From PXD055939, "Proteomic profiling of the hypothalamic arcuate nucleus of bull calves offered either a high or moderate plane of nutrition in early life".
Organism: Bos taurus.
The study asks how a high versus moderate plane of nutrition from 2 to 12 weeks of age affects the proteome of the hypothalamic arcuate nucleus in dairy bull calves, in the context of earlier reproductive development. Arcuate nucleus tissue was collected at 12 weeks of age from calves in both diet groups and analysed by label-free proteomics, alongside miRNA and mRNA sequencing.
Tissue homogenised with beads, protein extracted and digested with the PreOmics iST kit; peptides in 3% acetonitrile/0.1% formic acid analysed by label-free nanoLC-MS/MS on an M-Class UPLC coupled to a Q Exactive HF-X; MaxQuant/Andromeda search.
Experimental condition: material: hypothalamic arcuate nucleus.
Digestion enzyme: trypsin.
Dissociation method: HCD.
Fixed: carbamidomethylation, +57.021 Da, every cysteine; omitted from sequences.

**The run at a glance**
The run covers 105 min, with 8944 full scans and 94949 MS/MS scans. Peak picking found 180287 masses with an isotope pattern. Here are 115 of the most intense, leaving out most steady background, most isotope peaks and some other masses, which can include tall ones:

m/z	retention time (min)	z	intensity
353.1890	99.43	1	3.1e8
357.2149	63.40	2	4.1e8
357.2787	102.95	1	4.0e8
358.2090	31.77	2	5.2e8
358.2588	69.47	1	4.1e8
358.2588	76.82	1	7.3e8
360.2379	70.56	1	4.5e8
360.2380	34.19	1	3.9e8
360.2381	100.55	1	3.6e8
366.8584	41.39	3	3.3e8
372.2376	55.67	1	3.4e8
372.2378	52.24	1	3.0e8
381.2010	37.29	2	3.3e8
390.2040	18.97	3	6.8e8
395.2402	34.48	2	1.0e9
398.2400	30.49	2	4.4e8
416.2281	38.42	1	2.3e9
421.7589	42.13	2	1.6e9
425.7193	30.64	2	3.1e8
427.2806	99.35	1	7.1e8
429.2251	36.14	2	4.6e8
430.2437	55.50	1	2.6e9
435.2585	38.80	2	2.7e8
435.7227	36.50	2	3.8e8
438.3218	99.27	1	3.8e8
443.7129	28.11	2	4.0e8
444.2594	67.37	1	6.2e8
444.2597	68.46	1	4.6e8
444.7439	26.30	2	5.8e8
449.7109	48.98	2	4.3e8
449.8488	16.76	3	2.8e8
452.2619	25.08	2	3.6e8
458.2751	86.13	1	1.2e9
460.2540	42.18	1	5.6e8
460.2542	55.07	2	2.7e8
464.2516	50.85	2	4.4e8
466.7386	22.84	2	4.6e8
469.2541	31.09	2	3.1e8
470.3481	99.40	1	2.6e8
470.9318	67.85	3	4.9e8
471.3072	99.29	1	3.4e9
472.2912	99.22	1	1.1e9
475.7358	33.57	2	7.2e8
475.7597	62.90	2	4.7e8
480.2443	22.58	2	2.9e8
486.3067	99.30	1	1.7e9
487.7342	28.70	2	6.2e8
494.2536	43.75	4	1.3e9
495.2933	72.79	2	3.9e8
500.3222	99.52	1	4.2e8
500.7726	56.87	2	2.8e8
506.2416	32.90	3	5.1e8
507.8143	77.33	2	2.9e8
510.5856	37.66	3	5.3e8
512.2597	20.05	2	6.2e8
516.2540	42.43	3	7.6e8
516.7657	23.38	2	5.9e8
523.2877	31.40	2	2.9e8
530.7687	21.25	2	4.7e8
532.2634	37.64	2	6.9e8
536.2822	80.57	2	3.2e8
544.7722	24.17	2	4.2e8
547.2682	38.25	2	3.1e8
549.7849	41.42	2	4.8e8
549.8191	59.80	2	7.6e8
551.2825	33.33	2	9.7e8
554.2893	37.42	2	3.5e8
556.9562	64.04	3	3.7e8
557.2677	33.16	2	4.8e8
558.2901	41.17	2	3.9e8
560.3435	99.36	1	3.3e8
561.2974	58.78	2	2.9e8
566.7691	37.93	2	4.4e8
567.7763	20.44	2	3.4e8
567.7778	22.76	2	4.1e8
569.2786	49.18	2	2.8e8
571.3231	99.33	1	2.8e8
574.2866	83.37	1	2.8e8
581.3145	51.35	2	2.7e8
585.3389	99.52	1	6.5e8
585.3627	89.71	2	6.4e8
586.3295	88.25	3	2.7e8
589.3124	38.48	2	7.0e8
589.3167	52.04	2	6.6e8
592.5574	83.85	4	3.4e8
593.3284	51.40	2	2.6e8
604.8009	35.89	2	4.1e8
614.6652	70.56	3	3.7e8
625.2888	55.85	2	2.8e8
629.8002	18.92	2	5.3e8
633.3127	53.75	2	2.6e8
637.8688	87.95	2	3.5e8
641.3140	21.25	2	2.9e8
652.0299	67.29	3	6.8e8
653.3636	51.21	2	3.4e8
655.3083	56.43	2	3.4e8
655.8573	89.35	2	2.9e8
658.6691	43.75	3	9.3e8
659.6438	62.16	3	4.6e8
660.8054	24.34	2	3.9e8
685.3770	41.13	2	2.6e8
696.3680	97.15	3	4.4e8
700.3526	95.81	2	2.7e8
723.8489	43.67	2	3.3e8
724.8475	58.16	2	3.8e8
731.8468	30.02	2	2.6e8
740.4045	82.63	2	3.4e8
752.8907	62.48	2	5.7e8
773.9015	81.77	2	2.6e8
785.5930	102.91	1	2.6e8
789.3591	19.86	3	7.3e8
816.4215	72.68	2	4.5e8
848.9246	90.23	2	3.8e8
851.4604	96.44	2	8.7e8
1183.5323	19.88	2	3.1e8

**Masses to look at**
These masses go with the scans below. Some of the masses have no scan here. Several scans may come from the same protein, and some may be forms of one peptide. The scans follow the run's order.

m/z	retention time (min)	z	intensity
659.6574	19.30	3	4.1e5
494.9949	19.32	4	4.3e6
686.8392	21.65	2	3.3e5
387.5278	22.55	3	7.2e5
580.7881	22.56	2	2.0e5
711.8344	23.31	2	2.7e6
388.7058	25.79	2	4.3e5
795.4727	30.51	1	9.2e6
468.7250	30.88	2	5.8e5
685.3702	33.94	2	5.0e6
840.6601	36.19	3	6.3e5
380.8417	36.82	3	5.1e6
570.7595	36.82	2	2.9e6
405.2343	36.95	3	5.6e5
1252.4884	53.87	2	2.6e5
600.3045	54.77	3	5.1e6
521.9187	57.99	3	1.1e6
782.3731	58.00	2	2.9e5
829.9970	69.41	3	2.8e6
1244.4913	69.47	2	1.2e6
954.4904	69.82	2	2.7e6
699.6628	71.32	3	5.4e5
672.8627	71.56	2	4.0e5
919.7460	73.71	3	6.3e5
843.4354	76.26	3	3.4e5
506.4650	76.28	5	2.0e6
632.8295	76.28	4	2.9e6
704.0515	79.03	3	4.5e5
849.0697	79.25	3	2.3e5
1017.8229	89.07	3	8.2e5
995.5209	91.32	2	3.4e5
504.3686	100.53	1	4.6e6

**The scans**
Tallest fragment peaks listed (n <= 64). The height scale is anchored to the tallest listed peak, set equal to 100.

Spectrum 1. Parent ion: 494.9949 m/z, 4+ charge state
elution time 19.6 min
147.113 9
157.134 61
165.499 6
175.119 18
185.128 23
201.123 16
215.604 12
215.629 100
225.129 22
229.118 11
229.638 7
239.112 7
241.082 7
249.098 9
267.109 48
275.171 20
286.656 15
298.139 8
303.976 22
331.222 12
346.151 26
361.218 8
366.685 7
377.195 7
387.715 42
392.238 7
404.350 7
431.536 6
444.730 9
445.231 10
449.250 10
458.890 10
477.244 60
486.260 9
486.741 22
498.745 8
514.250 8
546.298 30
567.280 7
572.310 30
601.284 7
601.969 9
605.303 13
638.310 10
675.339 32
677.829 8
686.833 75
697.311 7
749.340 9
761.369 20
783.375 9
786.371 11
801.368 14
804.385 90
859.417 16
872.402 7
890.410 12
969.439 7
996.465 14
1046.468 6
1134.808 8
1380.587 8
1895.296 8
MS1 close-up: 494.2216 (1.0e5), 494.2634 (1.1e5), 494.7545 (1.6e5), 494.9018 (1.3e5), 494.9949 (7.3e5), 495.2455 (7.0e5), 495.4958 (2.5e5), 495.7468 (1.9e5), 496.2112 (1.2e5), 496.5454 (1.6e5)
Marked peaks: y1 +K 147.113, y3 +AG 275.171, y6 +PAE 572.310, y6++ 286.656, y9 +SAE 859.417, y10 +H 996.465, y10++ 498.745, y11++ +H 567.280, y13++ +AA 638.310, y14++ +P 686.833, b2 +HE 267.109, b4 +PL 477.244, b5 +Q 605.303, y14-H2O++ 677.829, b2-H2O 249.098, b3-H2O 346.151, a2 239.112, a4 449.250, int AEP 298.139, int PAAH 377.195, int PAAHH 514.250, int PAAHHS 601.284
Sequence: HEPLQPAAHHSAEPAEAGK (99%)
Protein: Methyl-CpG-binding protein 2 (MECP2, A0AAA9RUJ0)

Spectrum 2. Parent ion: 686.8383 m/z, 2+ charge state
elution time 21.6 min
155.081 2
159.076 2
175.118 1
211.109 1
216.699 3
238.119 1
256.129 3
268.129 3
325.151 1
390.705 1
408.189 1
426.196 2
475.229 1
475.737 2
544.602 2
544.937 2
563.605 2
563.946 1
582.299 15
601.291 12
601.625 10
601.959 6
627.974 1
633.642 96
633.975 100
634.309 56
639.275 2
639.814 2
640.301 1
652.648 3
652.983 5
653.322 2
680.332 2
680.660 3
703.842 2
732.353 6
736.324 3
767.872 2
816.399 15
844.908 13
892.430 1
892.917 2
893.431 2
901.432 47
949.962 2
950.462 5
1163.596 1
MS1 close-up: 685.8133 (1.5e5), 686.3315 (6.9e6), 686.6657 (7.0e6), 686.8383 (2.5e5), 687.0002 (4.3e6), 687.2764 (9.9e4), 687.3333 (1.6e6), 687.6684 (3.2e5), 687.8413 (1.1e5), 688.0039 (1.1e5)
Marked peaks: y14-H2O++ 634.309
Sequence: SQTDSGPGAPVAASK (60%)
Protein: Diacylglycerol kinase (DGKH, A0AAA9SZX0), if the peptide is right

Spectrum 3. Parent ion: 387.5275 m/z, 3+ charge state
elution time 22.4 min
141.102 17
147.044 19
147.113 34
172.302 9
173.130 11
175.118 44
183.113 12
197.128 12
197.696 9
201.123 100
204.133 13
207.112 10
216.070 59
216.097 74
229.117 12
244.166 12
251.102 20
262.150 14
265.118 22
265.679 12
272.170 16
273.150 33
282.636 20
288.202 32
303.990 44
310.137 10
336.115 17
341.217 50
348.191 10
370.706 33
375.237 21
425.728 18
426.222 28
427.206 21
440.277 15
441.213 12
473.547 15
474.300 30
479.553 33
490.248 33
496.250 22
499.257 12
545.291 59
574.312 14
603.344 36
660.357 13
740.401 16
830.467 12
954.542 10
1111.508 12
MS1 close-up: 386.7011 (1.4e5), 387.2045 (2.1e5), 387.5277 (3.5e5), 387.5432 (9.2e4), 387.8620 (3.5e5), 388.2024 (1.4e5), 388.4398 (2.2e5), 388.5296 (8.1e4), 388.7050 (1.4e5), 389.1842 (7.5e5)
Marked peaks: y1 +R 175.118, y2 +S 262.150, y3 +L 375.237, y4 +V 474.300, y5 +E 603.344, y6 +H 740.401, y6++ 370.706, y8++ +EQ 499.257, y7-H2O++ 425.728, y7-NH3++ 426.222, y8-H2O++ 490.248, b7-H2O++ 441.213, a2 265.118
Sequence: YEQHEVLSR (99%)
Protein: Drebrin-like protein (DBNL, A6H7G2)

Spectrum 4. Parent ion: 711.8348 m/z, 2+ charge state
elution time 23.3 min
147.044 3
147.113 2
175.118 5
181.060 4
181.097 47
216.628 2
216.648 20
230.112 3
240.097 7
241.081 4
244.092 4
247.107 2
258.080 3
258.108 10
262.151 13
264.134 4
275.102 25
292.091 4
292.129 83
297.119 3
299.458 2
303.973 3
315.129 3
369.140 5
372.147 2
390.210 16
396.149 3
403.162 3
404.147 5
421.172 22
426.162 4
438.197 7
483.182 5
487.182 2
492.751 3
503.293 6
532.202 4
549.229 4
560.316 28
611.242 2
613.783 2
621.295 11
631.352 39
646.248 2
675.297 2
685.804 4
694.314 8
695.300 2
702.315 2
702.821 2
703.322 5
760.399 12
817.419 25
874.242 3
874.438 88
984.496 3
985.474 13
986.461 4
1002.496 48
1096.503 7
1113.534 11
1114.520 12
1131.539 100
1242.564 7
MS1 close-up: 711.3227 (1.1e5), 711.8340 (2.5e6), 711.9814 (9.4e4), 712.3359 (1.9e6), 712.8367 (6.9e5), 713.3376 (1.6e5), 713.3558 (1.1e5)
Marked peaks: y1 +R 175.118, y2 +S 262.151, y3 +Q 390.210, y4 +L 503.293, y5 +G 560.316, y6 +A 631.352, y7 +E 760.399, y8 +G 817.419, y9 +G 874.438, y10 +Q 1002.496, y11 +E 1131.539, b2 +YQ 292.129, b3 +E 421.172, b4 +Q 549.229, y10-NH3 985.474, y10-H2O++ 492.751, y11-H2O 1113.534, y11-NH3 1114.520, y12-NH3 1242.564, y12-H2O++ 621.295, b2-NH3 275.102, b3-H2O 403.162, b3-NH3 404.147, b4-NH3 532.202, b6-NH3 646.248, a2 264.134, p-NH3++ 703.322, int QE-CO 230.112, int QE-H2O 240.097, int GGE 244.092, int QE 258.108, int EQG-H2O 297.119, int EQG 315.129
Sequence: YQEQGGEAGLQSR (99%)
Protein: a variant or close relative of Drebrin-like protein (DBNL, A6H7G2)

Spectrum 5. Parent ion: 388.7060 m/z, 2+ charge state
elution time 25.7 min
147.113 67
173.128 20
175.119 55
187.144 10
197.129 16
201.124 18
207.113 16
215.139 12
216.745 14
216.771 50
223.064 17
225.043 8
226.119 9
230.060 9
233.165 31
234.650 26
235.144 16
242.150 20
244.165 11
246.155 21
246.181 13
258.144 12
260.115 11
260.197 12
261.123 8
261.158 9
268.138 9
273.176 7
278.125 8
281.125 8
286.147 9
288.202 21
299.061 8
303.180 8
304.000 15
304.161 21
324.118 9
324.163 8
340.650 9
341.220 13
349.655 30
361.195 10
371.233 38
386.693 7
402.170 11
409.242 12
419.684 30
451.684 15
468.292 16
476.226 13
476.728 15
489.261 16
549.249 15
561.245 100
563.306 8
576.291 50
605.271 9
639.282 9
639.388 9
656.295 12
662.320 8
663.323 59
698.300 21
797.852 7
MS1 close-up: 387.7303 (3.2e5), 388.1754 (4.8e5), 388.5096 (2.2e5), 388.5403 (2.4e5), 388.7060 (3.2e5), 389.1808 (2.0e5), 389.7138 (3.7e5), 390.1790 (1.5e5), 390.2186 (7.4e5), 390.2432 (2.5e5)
Marked peaks: y1 +R 175.119, y2 +W 361.195, y4 +GA 489.261, y5 +S 576.291, y6 +S 663.323, b2 +LS 201.124, a2 173.128
Sequence: LSSGAWR (95%)
Protein: FYVE, RhoGEF and PH domain containing 2 (FGD2, Q0V7M5)

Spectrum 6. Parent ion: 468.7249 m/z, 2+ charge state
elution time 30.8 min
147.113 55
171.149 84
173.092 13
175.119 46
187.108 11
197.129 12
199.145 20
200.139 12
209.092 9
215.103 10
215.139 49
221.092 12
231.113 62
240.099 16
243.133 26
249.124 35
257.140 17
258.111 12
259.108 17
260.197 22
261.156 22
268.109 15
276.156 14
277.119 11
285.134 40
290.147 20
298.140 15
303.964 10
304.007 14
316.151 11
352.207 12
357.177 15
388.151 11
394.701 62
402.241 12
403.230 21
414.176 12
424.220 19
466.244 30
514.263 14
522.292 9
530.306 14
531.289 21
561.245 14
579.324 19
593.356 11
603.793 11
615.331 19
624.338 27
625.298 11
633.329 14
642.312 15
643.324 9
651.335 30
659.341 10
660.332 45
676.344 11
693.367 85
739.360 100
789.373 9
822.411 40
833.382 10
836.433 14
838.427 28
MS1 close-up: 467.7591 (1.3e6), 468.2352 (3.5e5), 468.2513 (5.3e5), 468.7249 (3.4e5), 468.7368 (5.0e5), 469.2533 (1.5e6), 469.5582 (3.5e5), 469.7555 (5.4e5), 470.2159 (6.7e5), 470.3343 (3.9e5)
Marked peaks: y1 +R 175.119, y2 +D 290.147, y3 +I 403.230, y4 +Q 531.289, y5 +E 660.332, b2 +EF 277.119, y4-NH3 514.263, y4-H2O++ 257.140, b2-H2O 259.108, b3-H2O 388.151, a2 249.124
Sequence: EFEQIDR (99%)
Protein: Tyrosine-protein phosphatase non-receptor type (PTPN1, A0AAA9TFV5)
Looks chimeric with: FHEFVEK [z=2] - y1 147.113, y2 276.156, b2 285.134, b3 414.176, y4 522.292, b4 561.245, y5 651.335

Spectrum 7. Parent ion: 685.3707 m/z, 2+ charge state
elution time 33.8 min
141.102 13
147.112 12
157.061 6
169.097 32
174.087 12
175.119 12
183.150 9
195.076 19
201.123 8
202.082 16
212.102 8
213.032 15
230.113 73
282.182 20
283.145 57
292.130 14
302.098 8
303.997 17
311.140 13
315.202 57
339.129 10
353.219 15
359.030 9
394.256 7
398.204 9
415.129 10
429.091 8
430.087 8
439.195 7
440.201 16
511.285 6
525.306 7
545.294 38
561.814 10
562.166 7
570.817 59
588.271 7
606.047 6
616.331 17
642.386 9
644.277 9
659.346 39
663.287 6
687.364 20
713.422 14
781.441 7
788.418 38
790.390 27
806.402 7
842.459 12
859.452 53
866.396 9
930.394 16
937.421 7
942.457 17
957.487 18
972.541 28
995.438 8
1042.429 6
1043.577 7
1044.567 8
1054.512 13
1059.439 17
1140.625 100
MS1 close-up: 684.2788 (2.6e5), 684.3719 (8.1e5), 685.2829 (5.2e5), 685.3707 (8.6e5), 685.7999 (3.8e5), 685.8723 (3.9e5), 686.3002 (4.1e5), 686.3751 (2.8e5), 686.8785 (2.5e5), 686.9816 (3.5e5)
Marked peaks: y1 +K 147.112, y5 545.294, y6 +A 616.331, y7 +A 687.364, y8 +T 788.418, y9 +A 859.452, y10 +L 972.541, y11 +A 1043.577, y12 +P 1140.625, y12++ 570.817, b2 +TQ 230.113, b4 +PA 398.204, b5 +L 511.285, y12-H2O++ 561.814, b2-H2O 212.102, int PA-CO 141.102, int PA 169.097, int PAL 282.182, int PALA 353.219, int PALATA 525.306
Sequence: TQPALATAAPATEK (99%)
Protein: Methyl-CpG-binding protein 2 (MECP2, A0AAA9RUJ0)

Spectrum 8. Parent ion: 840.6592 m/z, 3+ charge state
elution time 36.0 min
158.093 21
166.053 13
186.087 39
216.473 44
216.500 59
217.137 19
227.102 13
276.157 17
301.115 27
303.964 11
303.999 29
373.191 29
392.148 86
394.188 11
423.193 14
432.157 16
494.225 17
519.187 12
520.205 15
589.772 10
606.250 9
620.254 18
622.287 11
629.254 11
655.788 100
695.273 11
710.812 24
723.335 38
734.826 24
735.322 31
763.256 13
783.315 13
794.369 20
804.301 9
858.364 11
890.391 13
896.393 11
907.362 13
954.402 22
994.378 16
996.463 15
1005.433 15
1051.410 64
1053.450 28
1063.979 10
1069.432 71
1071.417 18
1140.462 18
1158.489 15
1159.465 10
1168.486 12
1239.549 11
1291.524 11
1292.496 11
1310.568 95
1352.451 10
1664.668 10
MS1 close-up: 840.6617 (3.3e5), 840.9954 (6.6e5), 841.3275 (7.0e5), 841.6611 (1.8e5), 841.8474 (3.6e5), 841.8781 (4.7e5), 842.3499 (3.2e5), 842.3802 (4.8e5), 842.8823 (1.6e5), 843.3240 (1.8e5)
Marked peaks: y2 +EK 276.157, y3 +M(+15.99) 423.193, y4 +A 494.225, y5 +Q 622.287, y6 +T 723.335, y7 +A 794.369, y8 +C 954.402, y9 +D 1069.432, y10 +V 1168.486, y11 +A 1239.549, b2 +NA 186.087, b3 +D 301.115, b4 +M 432.157, b5 +S 519.187, b7 +ED 763.256, b12 1352.451, y9-CH4SO 1005.433, y9-H2O 1051.410, a2 158.093
Sequence: NADMSEDM(+15.99)QQDAVDCATQAM(+15.99)EK (99%)
Protein: Dynein light chain 2, cytoplasmic (DYNLL2, Q3MHR3)

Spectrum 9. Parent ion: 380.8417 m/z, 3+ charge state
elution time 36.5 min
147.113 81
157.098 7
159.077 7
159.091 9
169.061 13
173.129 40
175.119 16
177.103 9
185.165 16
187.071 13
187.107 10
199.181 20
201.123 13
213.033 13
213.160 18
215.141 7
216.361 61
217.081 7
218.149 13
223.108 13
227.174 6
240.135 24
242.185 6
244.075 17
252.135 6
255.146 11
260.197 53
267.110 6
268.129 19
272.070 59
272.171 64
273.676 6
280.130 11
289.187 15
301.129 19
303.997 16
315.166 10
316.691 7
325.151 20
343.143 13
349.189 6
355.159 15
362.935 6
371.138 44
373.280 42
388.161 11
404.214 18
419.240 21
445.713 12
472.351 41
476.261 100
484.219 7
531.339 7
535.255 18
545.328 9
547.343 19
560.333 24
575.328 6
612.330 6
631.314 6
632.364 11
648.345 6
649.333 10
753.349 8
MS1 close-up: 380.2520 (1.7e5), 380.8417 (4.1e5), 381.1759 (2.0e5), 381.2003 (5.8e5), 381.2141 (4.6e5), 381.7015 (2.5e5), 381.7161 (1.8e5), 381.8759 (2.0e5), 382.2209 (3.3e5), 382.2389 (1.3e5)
Marked peaks: y1 +K 147.113, y2 +A 218.149, y3 +A 289.187, y4 +D 404.214, y6 +YW 753.349, y7++ +H 445.713, b3 +SYH 388.161, y2-NH3 201.123, b4-H2O++ 267.110, a2 223.108, imm. W 159.091
Sequence: SYHYWDAAK (99%)
Protein: Aspartate aminotransferase, cytoplasmic (GOT1, P33097)

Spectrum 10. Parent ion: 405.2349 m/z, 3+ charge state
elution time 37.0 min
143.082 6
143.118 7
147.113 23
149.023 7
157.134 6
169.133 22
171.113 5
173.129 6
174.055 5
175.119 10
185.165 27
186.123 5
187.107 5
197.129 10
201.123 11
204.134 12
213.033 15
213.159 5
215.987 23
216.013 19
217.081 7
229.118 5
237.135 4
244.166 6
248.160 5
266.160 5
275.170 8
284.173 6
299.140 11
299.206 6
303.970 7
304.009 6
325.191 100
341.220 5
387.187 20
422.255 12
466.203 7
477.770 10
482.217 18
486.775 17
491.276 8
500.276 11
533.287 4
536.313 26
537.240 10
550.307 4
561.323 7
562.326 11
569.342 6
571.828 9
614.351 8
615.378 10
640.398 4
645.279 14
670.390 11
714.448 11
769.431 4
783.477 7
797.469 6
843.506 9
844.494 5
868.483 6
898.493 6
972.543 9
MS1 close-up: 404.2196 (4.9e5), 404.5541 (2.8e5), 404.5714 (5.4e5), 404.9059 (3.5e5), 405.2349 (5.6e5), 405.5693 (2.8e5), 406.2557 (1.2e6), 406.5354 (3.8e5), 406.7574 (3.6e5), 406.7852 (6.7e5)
Marked peaks: y1 +K 147.113, y2 +G 204.134, y3 +A 275.170, y5++ +LV 244.166, y8 +AER 843.506, y8++ 422.255, y9 +E 972.543, y9++ 486.775, y10++ +V 536.313, y11++ +A 571.828, b2 +AA 143.082, y2-H2O 186.123, y2-NH3 187.107, y9-H2O++ 477.770, int LVAG 341.220
Sequence: AAVEAERLVAGK (99%)
Protein: Dolichyl-diphosphooligosaccharide--protein glycosyltransferase subunit 1 (RPN1, A0AAA9TFB6)

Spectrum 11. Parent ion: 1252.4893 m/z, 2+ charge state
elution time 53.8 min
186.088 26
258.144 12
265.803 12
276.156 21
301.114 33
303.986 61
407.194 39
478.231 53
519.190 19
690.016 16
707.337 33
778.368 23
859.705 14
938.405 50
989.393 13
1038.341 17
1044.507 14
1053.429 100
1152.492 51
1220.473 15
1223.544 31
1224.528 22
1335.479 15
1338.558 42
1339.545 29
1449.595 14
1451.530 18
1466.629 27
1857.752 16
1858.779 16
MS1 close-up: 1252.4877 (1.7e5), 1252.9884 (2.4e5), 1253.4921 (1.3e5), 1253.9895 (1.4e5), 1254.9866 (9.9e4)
Compared with scan 8, the neutral mass is about 15.99 Da lighter. Recurring here: that scan's b2, b3 and y2. Moved by the same mass: that scan's y3 to 407.194, y4 to 478.231, y6 to 707.337, y7 to 778.368, y8 to 938.405.
Marked peaks: y2 +EK 276.156, y3 +M 407.194, y4 +A 478.231, y6 +TQ 707.337, y7 +A 778.368, y8 +C 938.405, y9 +D 1053.429, y10 +V 1152.492, y11 +A 1223.544, y12 +D 1338.558, y13 +Q 1466.629, b2 +NA 186.088, b3 +D 301.114, b9 1038.341, b13 1451.530, y2-H2O 258.144, y13-NH3 1449.595
Sequence: NADM(+15.99)SEDMQQDAVDCATQAMEK (50%); alternatively NADMSEDM(+15.99)QQDAVDCATQAMEK (45%)
Too few site-determining ions to place the modification firmly.
Protein: Dynein light chain 2, cytoplasmic (DYNLL2, Q3MHR3)

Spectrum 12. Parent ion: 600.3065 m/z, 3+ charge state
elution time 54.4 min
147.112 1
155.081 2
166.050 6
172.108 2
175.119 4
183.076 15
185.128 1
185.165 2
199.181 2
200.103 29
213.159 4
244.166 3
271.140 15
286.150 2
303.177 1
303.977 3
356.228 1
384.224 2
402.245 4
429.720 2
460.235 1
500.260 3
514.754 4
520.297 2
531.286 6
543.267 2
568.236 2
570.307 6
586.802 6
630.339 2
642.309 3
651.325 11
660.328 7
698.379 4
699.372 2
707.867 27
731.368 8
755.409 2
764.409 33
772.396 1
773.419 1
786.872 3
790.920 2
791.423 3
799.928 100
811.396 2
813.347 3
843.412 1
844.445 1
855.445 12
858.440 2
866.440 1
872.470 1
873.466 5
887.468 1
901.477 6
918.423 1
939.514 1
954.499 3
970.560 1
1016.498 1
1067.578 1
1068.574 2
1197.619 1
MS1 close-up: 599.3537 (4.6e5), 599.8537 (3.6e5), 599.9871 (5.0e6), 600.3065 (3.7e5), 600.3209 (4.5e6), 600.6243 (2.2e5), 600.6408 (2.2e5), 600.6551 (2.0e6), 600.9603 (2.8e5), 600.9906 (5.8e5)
Marked peaks: y1 +K 147.112, y2 +P 244.166, y7 855.445, b3 +AGA 200.103, b9 755.409, a3 172.108
Sequence: AGAQASVGIGMMFFVSPK picked at isotope +1 (55%)
Protein: ATP binding cassette subfamily B member 10 (ABCB10, A0AAA9SRL8), if the peptide is right

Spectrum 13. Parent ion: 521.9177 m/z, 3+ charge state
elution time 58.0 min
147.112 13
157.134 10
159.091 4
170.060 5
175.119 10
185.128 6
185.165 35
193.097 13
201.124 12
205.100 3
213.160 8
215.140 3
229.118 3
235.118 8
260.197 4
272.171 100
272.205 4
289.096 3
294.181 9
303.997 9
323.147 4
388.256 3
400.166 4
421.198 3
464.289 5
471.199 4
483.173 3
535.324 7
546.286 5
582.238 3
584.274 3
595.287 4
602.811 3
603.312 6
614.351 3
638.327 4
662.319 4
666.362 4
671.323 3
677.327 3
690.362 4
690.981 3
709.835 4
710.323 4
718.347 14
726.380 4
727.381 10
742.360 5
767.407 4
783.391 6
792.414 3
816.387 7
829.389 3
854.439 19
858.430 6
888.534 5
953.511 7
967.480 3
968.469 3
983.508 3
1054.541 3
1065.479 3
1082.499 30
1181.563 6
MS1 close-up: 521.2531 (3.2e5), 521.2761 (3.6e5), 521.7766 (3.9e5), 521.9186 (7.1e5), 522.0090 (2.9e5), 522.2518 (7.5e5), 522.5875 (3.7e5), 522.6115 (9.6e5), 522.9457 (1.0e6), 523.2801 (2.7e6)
Marked peaks: y1 +K 147.112, y2 +L 260.197, y4 +GF 464.289, y5 +A 535.324, y6 +M 666.362, y7 +T 767.407, y8 +S 854.439, y9 +V 953.511, y11++ +NH 602.811, y12++ +A 638.327, y13++ +C 718.347, b3 +GAC 289.096, y13-NH3++ 709.835
Sequence: GACANHVSTMAGFLK (99%)
Protein: Drebrin-like protein (DBNL, A6H7G2)

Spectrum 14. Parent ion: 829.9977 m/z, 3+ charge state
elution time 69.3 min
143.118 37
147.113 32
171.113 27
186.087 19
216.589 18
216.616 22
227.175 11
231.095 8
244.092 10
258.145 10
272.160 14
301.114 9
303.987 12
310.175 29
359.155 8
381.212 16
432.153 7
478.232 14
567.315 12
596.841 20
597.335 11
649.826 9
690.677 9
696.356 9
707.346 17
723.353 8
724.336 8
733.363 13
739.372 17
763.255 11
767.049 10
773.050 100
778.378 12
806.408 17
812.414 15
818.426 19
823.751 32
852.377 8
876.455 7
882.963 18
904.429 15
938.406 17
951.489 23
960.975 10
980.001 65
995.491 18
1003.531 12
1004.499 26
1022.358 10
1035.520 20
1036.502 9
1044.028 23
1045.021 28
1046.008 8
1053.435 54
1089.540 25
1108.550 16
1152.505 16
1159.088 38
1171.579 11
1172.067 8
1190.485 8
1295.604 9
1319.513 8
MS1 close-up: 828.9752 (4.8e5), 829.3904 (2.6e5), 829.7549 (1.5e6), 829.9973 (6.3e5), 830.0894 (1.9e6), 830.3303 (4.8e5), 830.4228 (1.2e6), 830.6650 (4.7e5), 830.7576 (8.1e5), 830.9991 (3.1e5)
Against scan 8, the neutral mass is about 31.98 Da lighter. Shared peaks include that scan's b2, b3, b4 and b7.
Marked peaks: y1 +K 147.113, y4 +AME 478.232, y7 +ATQ 778.378, y8 +C 938.406, y9 +D 1053.435, y10 +V 1152.505, b2 +NA 186.087, b3 +D 301.114, b4 +M 432.153, b7 +SED 763.255, b9 +MQ 1022.358, y2-H2O 258.145
Sequence: NADMSEDMQQDAVDCATQAMEK (99%)
Protein: Dynein light chain 2, cytoplasmic (DYNLL2, Q3MHR3)

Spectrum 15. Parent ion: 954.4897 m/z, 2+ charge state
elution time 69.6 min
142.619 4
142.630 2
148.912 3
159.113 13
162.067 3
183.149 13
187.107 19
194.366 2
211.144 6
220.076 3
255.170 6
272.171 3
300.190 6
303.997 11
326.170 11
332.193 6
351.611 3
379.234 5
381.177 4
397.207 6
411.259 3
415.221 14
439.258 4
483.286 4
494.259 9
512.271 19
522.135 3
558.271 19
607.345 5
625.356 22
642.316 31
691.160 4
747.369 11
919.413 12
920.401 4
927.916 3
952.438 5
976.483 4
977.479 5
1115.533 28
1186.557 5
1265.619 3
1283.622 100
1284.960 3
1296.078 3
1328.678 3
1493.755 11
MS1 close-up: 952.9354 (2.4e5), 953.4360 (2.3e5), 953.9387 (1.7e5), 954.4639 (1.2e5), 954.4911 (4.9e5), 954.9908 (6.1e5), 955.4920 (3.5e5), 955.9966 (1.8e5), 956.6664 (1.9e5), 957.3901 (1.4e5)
Marked peaks: y4 332.193, y8 747.369, y10 +GD 919.413, y12 +PV 1115.533, y12++ 558.271, y14 +PA 1283.622, y14++ 642.316, y16 +PI 1493.755, b2 +SV 187.107, b3 +I 300.190, b4 +D 415.221, b5 +P 512.271, b6 +I 625.356, y14-H2O 1265.619, b4-H2O 397.207, b5-H2O 494.259, b6-H2O 607.345, a2 159.113, int PI-CO 183.149, int PI 211.144, int IDP 326.170, int PIPA 379.234, int IDPI 439.258
Sequence: SVIDPIPAPVGDSNVDGGAK (99%)
Protein: non-specific serine/threonine protein kinase (PAK2, A0A3Q1M0G8)

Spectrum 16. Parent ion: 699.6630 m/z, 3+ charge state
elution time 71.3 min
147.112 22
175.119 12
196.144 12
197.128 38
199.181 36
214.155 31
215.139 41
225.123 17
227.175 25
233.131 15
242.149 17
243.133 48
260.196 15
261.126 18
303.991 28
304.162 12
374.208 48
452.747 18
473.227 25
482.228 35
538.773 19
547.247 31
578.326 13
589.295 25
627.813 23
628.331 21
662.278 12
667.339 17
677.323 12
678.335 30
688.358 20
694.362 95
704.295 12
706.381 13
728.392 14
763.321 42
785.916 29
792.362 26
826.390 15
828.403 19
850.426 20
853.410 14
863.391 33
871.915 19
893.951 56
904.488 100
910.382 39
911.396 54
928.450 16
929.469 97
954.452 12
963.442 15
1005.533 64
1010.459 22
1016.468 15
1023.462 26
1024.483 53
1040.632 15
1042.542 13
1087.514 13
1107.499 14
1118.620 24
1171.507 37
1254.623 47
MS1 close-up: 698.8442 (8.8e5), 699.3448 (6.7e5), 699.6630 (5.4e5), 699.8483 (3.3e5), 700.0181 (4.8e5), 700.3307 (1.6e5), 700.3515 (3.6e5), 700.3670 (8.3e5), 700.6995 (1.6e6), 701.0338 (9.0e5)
Marked peaks: y1 +K 147.112, y2 +I 260.196, y6 677.323, y7 +D 792.362, y8 +A 863.391, y9 +F 1010.459, b6 704.295, b8++ +LQ 473.227, b9 +A 1016.468, b10 +A 1087.514, b17-H2O++ 910.382
Sequence: DQHPPELQAAFADCAADIK (90%)
Protein: Small ribosomal subunit protein mS39 (PTCD3, Q2KI62)

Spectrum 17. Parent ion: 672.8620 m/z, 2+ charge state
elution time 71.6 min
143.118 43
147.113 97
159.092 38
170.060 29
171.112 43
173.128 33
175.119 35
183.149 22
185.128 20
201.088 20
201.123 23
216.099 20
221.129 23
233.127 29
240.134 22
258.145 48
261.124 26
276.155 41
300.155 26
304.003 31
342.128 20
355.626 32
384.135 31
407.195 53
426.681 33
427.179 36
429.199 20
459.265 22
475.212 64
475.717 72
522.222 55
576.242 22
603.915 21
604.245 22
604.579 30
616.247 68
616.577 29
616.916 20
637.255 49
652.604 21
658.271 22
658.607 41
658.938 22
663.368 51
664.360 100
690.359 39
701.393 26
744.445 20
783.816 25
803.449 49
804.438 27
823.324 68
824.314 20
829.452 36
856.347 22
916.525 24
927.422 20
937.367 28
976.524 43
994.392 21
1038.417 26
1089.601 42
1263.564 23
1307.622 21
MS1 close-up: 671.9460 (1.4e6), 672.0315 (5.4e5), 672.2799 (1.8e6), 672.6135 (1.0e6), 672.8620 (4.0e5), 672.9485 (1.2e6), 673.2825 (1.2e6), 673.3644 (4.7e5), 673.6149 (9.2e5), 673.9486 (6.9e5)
Marked peaks: y1 +K 147.113, y6 690.359, y7 +L 803.449, y8 +I 916.525, b2 +VA 171.112, b3 +E 300.155, b4 +E 429.199, a2 143.118
Sequence: VAEEILMNAINK (99%)
Protein: Retrotransposon-like protein 1 (RTL1, Q52QI2)
Looks chimeric with: QQLFQELQGVR [z=2] - y1 175.119, y4 459.265, y6 701.393, y7 829.452, y8 976.524, y9 1089.601

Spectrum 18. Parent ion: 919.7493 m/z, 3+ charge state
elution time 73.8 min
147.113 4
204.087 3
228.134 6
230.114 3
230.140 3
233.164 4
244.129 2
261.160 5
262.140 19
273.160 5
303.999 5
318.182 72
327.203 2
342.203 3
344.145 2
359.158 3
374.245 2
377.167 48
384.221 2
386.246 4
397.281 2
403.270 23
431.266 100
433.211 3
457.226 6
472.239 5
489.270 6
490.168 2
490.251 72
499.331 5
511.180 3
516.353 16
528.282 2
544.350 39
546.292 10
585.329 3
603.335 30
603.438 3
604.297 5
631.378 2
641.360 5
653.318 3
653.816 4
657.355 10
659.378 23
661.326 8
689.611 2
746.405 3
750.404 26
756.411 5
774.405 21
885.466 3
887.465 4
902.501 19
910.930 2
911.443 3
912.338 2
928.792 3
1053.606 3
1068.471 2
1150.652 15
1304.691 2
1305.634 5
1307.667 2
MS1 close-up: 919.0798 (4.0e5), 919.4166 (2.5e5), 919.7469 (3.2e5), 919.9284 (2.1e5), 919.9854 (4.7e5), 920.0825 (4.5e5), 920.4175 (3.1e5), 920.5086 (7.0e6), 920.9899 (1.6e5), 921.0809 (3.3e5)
Marked peaks: no assignments
Sequence: no reliable match

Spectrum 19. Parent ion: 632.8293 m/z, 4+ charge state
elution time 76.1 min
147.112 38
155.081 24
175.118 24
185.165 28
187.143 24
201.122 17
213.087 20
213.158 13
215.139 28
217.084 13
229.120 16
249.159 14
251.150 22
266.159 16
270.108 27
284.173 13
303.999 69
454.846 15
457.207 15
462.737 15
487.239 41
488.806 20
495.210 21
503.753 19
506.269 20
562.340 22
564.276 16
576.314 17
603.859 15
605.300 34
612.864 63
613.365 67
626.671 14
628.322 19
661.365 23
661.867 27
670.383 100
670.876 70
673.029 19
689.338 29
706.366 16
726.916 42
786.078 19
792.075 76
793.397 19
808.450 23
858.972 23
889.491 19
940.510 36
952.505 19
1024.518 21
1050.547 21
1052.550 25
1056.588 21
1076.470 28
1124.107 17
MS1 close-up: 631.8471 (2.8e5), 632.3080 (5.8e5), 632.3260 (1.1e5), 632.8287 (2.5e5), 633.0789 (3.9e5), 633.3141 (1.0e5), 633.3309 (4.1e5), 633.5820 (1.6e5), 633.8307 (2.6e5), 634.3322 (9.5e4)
Marked peaks: y1 +K 147.112, y2 +H 284.173, y9++ 488.806, y10++ +F 562.340, y11++ +T 612.864, y12++ +D 670.383, y13++ +L 726.916, y14++ +Y 808.450, y15++ +T 858.972, y16++ +Y 940.510, y17+++ +H 673.029, y20+++ +DEL 792.075, b2 +GP 155.081, b3 +D 270.108, b8++ 457.207, b9 +Y 1076.470, y2-H2O 266.159, y11-H2O++ 603.859, y12-H2O++ 661.365, y12-NH3++ 661.867, y18-H2O++ 1056.588, p-H2O++++ 628.322, int VI-CO 185.165, int LD-CO 201.122, int PD 213.087, int VI 213.158, int DT 217.084, int LD 229.120, int LH 251.150, y11++ iso1 613.365
Sequence: GPDELHYTYLDTFGRPVIVAHK (99%)
Protein: Dolichyl-diphosphooligosaccharide--protein glycosyltransferase subunit 1 (RPN1, A0AAA9TFB6)

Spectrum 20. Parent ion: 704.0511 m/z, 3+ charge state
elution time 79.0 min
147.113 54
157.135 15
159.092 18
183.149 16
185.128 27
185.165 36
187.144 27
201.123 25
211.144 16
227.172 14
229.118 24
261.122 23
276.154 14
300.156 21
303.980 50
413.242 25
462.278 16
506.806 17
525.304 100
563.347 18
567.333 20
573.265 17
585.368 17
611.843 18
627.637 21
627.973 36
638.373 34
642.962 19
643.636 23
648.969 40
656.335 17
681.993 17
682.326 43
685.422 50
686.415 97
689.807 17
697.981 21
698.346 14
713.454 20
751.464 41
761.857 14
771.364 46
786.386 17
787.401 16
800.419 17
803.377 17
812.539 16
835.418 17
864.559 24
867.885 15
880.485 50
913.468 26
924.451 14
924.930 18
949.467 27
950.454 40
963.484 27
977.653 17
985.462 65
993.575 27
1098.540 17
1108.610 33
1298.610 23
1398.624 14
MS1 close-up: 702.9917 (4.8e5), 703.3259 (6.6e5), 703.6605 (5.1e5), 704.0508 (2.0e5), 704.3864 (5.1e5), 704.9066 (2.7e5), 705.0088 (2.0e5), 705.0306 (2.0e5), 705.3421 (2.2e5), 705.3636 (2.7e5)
Marked peaks: y1 +K 147.113, y2 +E 276.154, y6 713.454, y9++ +AEV 506.806, y10++ +L 563.347, b5 656.335, b6 +D 771.364, b8 +VD 985.462, b9 +L 1098.540, b11 +AE 1298.610, y8-H2O++ 462.278
Sequence: (+42.01)-SRELQDVDLAEVKPLVEK (99%)
Protein: Protein NDRG1 (NDRG1, Q3SYX0)

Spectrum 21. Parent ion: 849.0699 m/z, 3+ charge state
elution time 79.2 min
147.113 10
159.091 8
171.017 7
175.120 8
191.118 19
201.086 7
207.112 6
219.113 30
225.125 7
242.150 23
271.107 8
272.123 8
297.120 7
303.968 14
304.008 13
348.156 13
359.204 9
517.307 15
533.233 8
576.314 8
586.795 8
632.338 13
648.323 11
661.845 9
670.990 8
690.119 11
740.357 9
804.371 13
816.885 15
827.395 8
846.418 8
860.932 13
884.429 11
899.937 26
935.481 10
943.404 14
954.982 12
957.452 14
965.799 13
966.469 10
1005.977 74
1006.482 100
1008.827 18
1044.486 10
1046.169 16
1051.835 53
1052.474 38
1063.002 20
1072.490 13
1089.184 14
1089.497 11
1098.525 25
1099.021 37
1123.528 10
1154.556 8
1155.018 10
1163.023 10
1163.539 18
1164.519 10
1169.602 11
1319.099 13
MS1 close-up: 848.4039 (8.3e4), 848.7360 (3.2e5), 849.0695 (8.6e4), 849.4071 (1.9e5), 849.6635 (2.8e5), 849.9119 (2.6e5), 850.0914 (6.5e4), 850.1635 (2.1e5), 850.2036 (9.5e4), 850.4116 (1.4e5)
Marked peaks: y1 +R 175.120, y10++ 661.845, y14++ 899.937, y15++ +D 957.452, y16++ +P 1005.977, y17++ +N 1063.002, y18++ +A 1098.525, y19++ +E 1163.023, b2 +FA 219.113, b3 +E 348.156, b5 +AN 533.233, y18-H2O++ 1089.497, a2 191.118, int AEA 272.123, y16++ iso1 1006.482, y18++ iso1 1099.021
Sequence: FAEANPDFAEEYLYPEQTRPR picked at isotope +2 (90%)
Protein: Lysophosphatidylcholine acyltransferase 1 (LPCAT1, F1MTK4)

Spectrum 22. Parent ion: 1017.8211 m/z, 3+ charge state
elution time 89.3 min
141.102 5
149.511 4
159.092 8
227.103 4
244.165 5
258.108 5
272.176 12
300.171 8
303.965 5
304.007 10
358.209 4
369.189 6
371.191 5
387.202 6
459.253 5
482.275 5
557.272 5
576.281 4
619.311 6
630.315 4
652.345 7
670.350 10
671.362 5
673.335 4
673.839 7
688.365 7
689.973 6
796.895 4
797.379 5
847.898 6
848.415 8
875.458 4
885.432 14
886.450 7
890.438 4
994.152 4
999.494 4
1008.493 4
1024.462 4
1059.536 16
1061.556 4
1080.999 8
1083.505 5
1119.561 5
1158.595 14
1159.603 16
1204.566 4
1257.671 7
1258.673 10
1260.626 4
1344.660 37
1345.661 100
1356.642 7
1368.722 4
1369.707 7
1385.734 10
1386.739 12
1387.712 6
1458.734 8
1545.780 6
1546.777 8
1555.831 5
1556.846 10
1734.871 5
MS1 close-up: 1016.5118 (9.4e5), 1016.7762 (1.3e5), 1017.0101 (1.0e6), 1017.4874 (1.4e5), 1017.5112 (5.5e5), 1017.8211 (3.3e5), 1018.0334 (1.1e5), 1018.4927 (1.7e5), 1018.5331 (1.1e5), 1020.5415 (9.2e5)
Marked peaks: no assignments
Sequence: unassigned

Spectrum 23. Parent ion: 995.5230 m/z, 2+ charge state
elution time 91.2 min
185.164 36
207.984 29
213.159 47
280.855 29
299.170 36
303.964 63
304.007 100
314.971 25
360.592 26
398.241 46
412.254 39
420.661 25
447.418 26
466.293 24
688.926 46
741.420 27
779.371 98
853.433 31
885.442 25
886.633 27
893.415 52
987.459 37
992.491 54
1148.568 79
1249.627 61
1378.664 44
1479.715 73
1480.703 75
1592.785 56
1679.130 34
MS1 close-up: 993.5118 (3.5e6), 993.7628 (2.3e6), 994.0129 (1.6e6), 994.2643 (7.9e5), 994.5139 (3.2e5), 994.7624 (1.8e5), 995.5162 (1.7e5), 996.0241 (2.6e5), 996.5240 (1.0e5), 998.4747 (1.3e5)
Marked peaks: y6 779.371, y7 +N 893.415, y8 +V 992.491, y10 +GV 1148.568, y11 +T 1249.627, y12 +E 1378.664, y13 +T 1479.715, y14 +L 1592.785, b2 +VL 213.159, b4 +GQ 398.241, b7 +LTE 741.420, a2 185.164, int LGQ 299.170, int LGQL 412.254
Sequence: VLGQLTETGVVNPEQFMK (99%)
Protein: Glucosamine 6-phosphate N-acetyltransferase (GNPNAT1, Q08DV2)

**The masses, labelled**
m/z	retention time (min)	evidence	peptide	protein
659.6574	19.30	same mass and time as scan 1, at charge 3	HEPLQPAAHHSAEPAEAGK	MECP2
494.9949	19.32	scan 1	HEPLQPAAHHSAEPAEAGK	MECP2
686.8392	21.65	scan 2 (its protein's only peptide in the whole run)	SQTDSGPGAPVAASK (uncertain)	DGKH, if the peptide is right (rests on one peptide)
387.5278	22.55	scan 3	YEQHEVLSR	DBNL
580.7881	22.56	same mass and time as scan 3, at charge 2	YEQHEVLSR	DBNL
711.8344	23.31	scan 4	YQEQGGEAGLQSR	a variant or close relative of DBNL
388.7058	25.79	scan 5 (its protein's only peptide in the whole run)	LSSGAWR	FGD2 (rests on one peptide)
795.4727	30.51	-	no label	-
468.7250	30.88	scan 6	EFEQIDR	PTPN1
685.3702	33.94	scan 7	TQPALATAAPATEK	MECP2
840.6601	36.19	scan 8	NADMSEDM(+15.99)QQDAVDCATQAM(+15.99)EK	DYNLL2
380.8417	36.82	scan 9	SYHYWDAAK	GOT1
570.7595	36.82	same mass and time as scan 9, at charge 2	SYHYWDAAK	GOT1
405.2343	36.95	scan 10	AAVEAERLVAGK	RPN1
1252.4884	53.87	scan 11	NADM(+15.99)SEDMQQDAVDCATQAMEK (site uncertain)	DYNLL2
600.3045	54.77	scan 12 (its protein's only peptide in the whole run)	AGAQASVGIGMMFFVSPK picked at isotope +1 (uncertain)	ABCB10, if the peptide is right (rests on one peptide)
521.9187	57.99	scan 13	GACANHVSTMAGFLK	DBNL
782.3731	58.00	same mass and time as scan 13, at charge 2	GACANHVSTMAGFLK	DBNL
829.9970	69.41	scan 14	NADMSEDMQQDAVDCATQAMEK	DYNLL2
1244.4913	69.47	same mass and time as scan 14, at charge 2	NADMSEDMQQDAVDCATQAMEK	DYNLL2
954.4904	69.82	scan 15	SVIDPIPAPVGDSNVDGGAK	PAK2
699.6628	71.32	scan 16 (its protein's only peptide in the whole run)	DQHPPELQAAFADCAADIK	PTCD3 (rests on one peptide)
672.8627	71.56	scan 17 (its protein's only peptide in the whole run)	VAEEILMNAINK	RTL1 (rests on one peptide)
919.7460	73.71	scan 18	no label	-
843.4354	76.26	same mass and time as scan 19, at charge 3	GPDELHYTYLDTFGRPVIVAHK	RPN1
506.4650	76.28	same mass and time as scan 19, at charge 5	GPDELHYTYLDTFGRPVIVAHK	RPN1
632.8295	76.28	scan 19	GPDELHYTYLDTFGRPVIVAHK	RPN1
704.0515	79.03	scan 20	(+42.01)-SRELQDVDLAEVKPLVEK	NDRG1
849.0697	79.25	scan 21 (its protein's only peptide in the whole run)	FAEANPDFAEEYLYPEQTRPR picked at isotope +2	LPCAT1 (rests on one peptide)
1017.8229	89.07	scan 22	no label	-
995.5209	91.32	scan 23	VLGQLTETGVVNPEQFMK	GNPNAT1
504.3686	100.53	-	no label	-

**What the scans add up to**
- Scans 1 and 7: 2 peptides of Methyl-CpG-binding protein 2 (MECP2, A0AAA9RUJ0). These scans cover residues 55-73 and 448-461 of its 498 residues.
- Scans 3, 4 and 13: 3 peptides of Drebrin-like protein (DBNL, A6H7G2) or of its close relatives.
- Scans 10 and 19: 2 peptides of Dolichyl-diphosphooligosaccharide--protein glycosyltransferase subunit 1 (RPN1, A0AAA9TFB6). These scans cover residues 487-508 and 660-671 of its 702 residues.